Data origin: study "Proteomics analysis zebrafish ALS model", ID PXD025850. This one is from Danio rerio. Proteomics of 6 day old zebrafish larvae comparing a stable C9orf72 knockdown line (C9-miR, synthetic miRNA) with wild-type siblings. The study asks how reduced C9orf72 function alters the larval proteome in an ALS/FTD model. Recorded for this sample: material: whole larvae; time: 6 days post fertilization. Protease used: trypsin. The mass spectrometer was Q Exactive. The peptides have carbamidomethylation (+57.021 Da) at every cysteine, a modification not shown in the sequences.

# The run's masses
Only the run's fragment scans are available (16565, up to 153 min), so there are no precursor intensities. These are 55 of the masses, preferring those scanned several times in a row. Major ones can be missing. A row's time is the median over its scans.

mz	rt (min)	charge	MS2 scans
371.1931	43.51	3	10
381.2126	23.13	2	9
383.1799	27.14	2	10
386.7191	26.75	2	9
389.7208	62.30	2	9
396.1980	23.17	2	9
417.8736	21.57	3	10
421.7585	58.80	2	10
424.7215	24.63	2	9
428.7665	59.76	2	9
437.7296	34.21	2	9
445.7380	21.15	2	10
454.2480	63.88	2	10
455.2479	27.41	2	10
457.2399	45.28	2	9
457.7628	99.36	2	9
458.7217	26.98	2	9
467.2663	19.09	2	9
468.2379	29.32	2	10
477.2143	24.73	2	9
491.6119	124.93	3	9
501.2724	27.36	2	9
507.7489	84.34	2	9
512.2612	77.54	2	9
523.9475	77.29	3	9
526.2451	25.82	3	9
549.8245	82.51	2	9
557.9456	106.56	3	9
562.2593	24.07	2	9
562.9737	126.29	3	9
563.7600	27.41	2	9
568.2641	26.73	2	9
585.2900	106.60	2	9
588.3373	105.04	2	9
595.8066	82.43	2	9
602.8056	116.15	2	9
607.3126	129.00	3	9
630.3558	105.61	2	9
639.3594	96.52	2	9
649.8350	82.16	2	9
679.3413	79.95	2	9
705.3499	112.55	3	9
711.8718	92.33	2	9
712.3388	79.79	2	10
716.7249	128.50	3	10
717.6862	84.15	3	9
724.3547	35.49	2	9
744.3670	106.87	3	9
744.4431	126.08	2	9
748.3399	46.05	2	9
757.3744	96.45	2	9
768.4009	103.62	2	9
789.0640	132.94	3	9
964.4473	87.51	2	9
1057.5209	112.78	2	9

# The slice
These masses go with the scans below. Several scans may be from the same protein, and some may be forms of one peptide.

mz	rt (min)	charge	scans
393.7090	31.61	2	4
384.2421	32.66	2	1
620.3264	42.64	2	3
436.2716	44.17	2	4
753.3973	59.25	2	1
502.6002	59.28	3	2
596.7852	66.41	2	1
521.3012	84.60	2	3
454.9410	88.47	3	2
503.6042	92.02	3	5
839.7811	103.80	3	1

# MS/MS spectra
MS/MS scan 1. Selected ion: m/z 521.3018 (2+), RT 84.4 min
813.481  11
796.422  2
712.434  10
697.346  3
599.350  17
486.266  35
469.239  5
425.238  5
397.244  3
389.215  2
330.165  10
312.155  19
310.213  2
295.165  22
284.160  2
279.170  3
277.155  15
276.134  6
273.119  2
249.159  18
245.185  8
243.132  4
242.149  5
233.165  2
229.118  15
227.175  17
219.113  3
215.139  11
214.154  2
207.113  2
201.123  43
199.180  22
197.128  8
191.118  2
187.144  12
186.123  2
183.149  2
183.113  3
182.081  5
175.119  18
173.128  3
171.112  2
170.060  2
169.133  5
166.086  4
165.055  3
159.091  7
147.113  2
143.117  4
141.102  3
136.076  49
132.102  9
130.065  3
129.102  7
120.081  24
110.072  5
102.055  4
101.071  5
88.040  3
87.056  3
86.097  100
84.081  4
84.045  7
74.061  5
Call: DLTLLPVDR [secure]
Source protein: Aminopeptidase (npepps, A0A8M1NSE3)
Marked peaks:
ion	m/z
immonium T	74.06
immonium L/I	86.10
a1	88.04
PV-CO internal	169.13
y1	175.12
LT-CO internal	187.14
PV internal	197.13
LL-CO internal	199.18
a2	201.12
LT internal	215.14
LL internal	227.18
b2	229.12
y2-NH3	273.12
LPV internal	310.21
b3-H2O	312.16
b3	330.17
y3	389.22
b4-H2O	425.24
y4-NH3	469.24
y4	486.27
y5	599.35
y6	712.43
y7	813.48

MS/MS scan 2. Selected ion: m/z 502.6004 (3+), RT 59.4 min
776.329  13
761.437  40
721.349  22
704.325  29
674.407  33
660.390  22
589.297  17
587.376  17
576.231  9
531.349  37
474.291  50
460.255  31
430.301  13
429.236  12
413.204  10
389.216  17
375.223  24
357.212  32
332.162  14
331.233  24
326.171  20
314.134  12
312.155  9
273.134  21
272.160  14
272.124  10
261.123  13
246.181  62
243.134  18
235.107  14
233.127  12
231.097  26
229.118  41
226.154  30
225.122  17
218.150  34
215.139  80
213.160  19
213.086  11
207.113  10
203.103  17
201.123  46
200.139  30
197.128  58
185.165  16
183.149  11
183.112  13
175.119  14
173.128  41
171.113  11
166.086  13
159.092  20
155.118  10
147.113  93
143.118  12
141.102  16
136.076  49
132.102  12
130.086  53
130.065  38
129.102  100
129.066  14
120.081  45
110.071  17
Call: KPYAEDQSLVEVK [secure]
Source protein: Aminopeptidase (npepps, A0A8M1NSE3)
Marked peaks:
ion	m/z
y1-H2O	129.10
y1-NH3	130.09
immonium Y	136.08
y1	147.11
b2	226.15
y2	246.18
PYA internal	332.16
y3-H2O	357.21
y3	375.22
b3	389.22
SLVE internal	429.24
b4	460.26
y4	474.29
PYAED internal	576.23
y5	587.38
b5	589.30
y6	674.41
b6	704.33

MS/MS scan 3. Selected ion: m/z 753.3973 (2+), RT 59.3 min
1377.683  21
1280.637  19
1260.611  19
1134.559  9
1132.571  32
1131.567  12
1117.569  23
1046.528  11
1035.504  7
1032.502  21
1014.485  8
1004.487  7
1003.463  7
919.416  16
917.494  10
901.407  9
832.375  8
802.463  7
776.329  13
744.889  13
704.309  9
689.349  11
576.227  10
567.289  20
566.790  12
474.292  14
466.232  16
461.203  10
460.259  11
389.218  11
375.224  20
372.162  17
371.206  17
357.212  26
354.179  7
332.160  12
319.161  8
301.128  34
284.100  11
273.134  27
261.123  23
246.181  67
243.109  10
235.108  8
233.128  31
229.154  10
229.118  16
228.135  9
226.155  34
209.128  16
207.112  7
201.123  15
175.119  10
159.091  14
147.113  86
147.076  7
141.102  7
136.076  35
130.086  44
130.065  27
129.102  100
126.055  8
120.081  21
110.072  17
Same neutral mass as scan 2, in a different charge state and at about the same time. Recurring here: scan 2's b2, b3, b4, y1, y2, y3 and y4.
Call: KPYAEDQSLVEVK [secure]
Source protein: Aminopeptidase (npepps, A0A8M1NSE3)
Marked peaks:
ion	m/z
y1-H2O	129.10
y1-NH3	130.09
immonium Y	136.08
y1	147.11
SL internal	201.12
YA-CO internal	207.11
b2-NH3	209.13
b2	226.16
VE internal	229.12
y2-NH3	229.15
PY-CO internal	233.13
YA internal	235.11
y2	246.18
PY internal	261.12
PYA internal	332.16
y3-H2O	357.21
b3-H2O	371.21
y3	375.22
b3	389.22
b4	460.26
PYAE internal	461.20
y4	474.29
PYAED internal	576.23
y12++	689.35
prec-NH3++	744.89
y7	802.46
b7	832.38
b8-H2O	901.41
y8	917.49
b8	919.42
b9-H2O	1014.49
b9	1032.50
y9	1046.53
y10	1117.57
b10	1131.57
b11	1260.61
y11	1280.64
y12	1377.68

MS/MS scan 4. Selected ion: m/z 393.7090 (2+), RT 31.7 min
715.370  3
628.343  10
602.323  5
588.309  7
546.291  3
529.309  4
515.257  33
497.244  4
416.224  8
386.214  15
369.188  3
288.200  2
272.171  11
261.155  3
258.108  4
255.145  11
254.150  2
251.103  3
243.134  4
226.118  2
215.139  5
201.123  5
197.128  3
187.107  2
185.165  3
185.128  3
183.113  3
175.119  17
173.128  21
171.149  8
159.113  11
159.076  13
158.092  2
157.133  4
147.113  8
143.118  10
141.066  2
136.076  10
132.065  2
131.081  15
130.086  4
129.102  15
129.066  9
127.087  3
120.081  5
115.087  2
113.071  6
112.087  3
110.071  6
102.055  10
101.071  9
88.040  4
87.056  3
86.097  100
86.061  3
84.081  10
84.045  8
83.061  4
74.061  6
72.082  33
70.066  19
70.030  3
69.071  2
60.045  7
Call: ASIENPR [secure]
Source protein: Integrin beta (itgb1b, Q3YAA0)
Marked peaks:
ion	m/z
immonium S	60.05
immonium P	70.07
immonium E-H2O	84.05
immonium L/I	86.10
immonium N	87.06
immonium E	102.06
immonium R-NH3	112.09
a2	131.08
b2-H2O	141.07
y1-NH3	158.09
b2	159.08
SI-CO internal	173.13
y1	175.12
SI-H2O internal	183.11
SI internal	201.12
IE-CO internal	215.14
IE internal	243.13
b3-H2O	254.15
y2-NH3	255.15
y2	272.17
y3-NH3	369.19
y3	386.21
y4-H2O	497.24
y4	515.26
y5	628.34
y6	715.37

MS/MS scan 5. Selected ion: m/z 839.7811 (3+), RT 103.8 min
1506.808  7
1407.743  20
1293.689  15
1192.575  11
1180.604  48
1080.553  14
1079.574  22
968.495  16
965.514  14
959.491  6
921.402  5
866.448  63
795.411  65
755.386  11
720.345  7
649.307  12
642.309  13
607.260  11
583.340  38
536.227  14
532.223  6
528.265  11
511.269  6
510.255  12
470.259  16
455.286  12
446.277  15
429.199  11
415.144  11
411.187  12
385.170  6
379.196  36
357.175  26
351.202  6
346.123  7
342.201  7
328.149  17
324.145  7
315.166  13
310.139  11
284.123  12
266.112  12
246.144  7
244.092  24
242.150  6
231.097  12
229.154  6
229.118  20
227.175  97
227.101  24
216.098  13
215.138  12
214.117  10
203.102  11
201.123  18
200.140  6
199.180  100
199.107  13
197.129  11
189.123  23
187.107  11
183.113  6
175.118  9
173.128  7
Call: ILLDQPETTVNITNVAPDHWIK [secure]
Source protein: Aminopeptidase (npepps, A0A8M1NSE3)
Marked peaks:
ion	m/z
TV-CO internal	173.13
TV-H2O internal	183.11
IT-H2O internal	197.13
PE-CO internal	199.11
a2	199.18
TV internal	201.12
TT internal	203.10
VN internal	214.12
IT internal	215.14
TN internal	216.10
PE internal	227.10
b2	227.18
LD internal	229.12
ET internal	231.10
DQ internal	244.09
APD internal	284.12
PET-H2O internal	310.14
TVN internal	315.17
HW internal	324.15
PET internal	328.15
LLD internal	342.20
LDQ internal	357.18
PETT internal	429.20
y3	446.28
b4	455.29
LLDQ internal	470.26
PETTV internal	528.27
PDHW internal	536.23
b5	583.34
PETTVN internal	642.31
PDHWI internal	649.31
y6	795.41
y7	866.45
y17-NH3++	959.49
y8	965.51
y9	1079.57
y19-H2O++	1080.55
y10	1180.60
y11	1293.69
y12	1407.74
y13	1506.81

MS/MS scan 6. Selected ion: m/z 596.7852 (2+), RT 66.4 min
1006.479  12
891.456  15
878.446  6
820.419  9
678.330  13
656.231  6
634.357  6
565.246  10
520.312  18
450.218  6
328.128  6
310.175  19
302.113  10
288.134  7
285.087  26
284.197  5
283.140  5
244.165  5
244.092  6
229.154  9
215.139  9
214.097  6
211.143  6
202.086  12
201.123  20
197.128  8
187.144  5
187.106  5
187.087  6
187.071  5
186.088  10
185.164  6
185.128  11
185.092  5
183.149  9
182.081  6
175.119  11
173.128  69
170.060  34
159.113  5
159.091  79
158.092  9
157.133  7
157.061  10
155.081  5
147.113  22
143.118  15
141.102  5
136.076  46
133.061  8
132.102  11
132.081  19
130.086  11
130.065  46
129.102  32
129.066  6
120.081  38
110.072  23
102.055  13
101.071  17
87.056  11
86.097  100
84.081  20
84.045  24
Call: WDAGENPIYK [secure]
Source protein: Integrin beta (itgb1b, Q3YAA0)
Marked peaks:
ion	m/z
immonium E-H2O	84.05
immonium K-NH3	84.08
immonium L/I	86.10
immonium N	87.06
immonium E	102.06
y1-H2O	129.10
y1-NH3	130.09
immonium Y	136.08
y1	147.11
immonium W	159.09
DAG internal	244.09
b2	302.11
y2	310.18
y4	520.31
y5	634.36
b6-NH3	656.23
y7	820.42
y8	891.46
y9	1006.48

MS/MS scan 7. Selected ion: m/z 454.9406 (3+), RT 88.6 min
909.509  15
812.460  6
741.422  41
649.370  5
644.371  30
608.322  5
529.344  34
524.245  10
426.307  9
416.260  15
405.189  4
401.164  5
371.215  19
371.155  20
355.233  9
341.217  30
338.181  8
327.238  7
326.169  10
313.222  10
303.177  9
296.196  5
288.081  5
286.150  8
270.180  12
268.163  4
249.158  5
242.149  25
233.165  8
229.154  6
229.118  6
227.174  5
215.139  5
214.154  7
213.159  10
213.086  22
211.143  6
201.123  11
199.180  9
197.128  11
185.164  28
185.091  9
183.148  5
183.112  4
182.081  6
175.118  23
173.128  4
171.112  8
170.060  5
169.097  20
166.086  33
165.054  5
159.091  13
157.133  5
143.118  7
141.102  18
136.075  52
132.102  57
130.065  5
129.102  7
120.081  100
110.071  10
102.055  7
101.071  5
Call: VLGAIPAPDLIQR [secure]
Source protein: Aminopeptidase (npepps, A0A8M1NSE3)
Marked peaks:
ion	m/z
immonium Q	101.07
y1	175.12
a2	185.16
b2	213.16
LGA internal	242.15
b3	270.18
y2-NH3	286.15
y2	303.18
a4	313.22
PDL internal	326.17
b4	341.22
LIQ internal	355.23
y6++	371.22
y3	416.26
y4	529.34
y5	644.37
y6	741.42
y7	812.46
y8	909.51

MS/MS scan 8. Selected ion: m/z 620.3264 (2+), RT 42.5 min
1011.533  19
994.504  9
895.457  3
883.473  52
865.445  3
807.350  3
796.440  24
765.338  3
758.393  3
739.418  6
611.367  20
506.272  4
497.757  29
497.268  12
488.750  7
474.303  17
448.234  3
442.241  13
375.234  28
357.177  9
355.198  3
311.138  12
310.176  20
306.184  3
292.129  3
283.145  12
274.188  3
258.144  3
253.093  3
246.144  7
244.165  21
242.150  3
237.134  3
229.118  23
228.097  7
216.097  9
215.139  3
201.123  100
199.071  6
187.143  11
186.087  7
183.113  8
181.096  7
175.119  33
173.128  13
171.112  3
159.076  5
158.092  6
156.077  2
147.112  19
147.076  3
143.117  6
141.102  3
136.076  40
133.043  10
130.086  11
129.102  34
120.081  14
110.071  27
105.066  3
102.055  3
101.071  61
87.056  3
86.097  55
Call: DLQSGQHVTVR [secure]
Source protein: Vesicle-fusing ATPase (nsfa, A0A8M9PEX3)
Marked peaks:
ion	m/z
immonium L/I	86.10
immonium Q	101.07
immonium H	110.07
y1-NH3	158.09
y1	175.12
GQ internal	186.09
a2	201.12
QS internal	216.10
b2	229.12
HV internal	237.13
LQ internal	242.15
y2	274.19
y5++	306.18
b3	357.18
y3	375.23
y8++	442.24
y4	474.30
y9-H2O++	497.27
y9-NH3++	497.76
y9++	506.27
y5	611.37
y6	739.42
y7	796.44
y8	883.47
y9-NH3	994.50
y9	1011.53

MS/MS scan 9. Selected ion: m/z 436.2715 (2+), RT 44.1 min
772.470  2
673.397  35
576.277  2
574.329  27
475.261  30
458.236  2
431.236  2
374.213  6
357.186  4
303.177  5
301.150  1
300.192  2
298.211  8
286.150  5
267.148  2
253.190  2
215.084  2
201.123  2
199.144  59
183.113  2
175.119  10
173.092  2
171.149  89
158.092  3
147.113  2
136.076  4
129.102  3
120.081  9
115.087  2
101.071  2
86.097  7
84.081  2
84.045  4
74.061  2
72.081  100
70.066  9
Call: VVVVTAGAR [secure]
Source protein: L-lactate dehydrogenase A chain (ldha, Q9PVK5)
Marked peaks:
ion	m/z
immonium V	72.08
immonium T	74.06
y1-NH3	158.09
a2	171.15
TA internal	173.09
y1	175.12
VT-H2O internal	183.11
b2	199.14
VT internal	201.12
y3-NH3	286.15
b3	298.21
VVT internal	300.19
TAGA internal	301.15
y3	303.18
y4-NH3	357.19
y4	374.21
y5-NH3	458.24
y5	475.26
y6	574.33
y7	673.40
y8	772.47

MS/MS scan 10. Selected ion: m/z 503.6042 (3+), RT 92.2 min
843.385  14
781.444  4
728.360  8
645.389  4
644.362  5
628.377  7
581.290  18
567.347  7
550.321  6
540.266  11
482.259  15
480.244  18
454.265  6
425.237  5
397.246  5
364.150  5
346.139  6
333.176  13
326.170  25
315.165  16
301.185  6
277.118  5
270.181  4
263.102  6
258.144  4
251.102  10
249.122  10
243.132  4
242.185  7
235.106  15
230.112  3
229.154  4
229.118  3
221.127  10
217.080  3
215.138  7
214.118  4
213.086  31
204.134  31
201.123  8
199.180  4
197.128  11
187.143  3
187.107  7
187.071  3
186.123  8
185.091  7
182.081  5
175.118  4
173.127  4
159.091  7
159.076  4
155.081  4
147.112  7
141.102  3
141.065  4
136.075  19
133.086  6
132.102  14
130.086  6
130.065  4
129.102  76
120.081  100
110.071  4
Call: LKPDLVDFTFEGK [secure]
Source protein: Aminopeptidase (npepps, A0A8M1NSE3)
Marked peaks:
ion	m/z
immonium F	120.08
y1-H2O	129.10
y1-NH3	130.09
y1	147.11
y2-H2O	186.12
y2-NH3	187.11
y2	204.13
b2	242.19
y3-H2O	315.17
PDL internal	326.17
y3	333.18
DFT-H2O internal	346.14
DFT internal	364.15
PDLV internal	425.24
b4	454.27
y4	480.24
PDLVD internal	540.27
b5-NH3	550.32
b5	567.35
y5	581.29
y6	728.36
b7	781.44
y7	843.39

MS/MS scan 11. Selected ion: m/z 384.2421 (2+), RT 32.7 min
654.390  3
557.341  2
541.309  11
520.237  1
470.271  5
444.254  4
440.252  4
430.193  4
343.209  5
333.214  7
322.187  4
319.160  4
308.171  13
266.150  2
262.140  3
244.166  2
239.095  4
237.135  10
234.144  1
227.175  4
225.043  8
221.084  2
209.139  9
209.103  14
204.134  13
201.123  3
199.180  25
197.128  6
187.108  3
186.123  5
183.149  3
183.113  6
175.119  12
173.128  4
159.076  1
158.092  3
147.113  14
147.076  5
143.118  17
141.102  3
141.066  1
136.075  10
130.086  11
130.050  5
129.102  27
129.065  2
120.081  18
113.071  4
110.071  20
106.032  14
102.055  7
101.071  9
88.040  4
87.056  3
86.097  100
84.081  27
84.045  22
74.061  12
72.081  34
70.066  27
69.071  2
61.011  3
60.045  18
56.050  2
Call: LIAHVSK [probable]
Source protein: L-lactate dehydrogenase A chain (ldha, Q9PVK5)
Marked peaks:
ion	m/z
immonium S	60.05
immonium V	72.08
immonium K-NH3	84.08
immonium L/I	86.10
immonium H	110.07
y1-H2O	129.10
y1-NH3	130.09
y1	147.11
a2	199.18
b2	227.18
y2	234.14
AHV internal	308.17
IAH internal	322.19
y3	333.21
y4	470.27
y5	541.31
y6	654.39

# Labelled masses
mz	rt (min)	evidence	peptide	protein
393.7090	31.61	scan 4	ASIENPR	itgb1b
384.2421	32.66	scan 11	LIAHVSK	ldha
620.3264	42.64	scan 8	DLQSGQHVTVR	nsfa
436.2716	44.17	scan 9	VVVVTAGAR	ldha
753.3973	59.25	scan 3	KPYAEDQSLVEVK	npepps
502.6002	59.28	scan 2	KPYAEDQSLVEVK	npepps
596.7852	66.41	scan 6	WDAGENPIYK	itgb1b
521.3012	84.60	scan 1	DLTLLPVDR	npepps
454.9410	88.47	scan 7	VLGAIPAPDLIQR	npepps
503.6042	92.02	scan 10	LKPDLVDFTFEGK	npepps
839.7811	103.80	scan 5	ILLDQPETTVNITNVAPDHWIK	npepps

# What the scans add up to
- Scans 1, 2, 3, 5, 7 and 10: 5 peptides of Aminopeptidase (npepps, A0A8M1NSE3). These scans cover residues 23-35, 177-189, 514-535, 562-570 and 737-749 of its 872 residues.
- Scans 4 and 6: 2 peptides of Integrin beta (itgb1b, Q3YAA0). These scans cover residues 75-81 and 772-781 of its 795 residues.
- Scans 9 and 11: 2 peptides of L-lactate dehydrogenase A chain (ldha, Q9PVK5). These scans cover residues 8-14 and 92-100 of its 333 residues.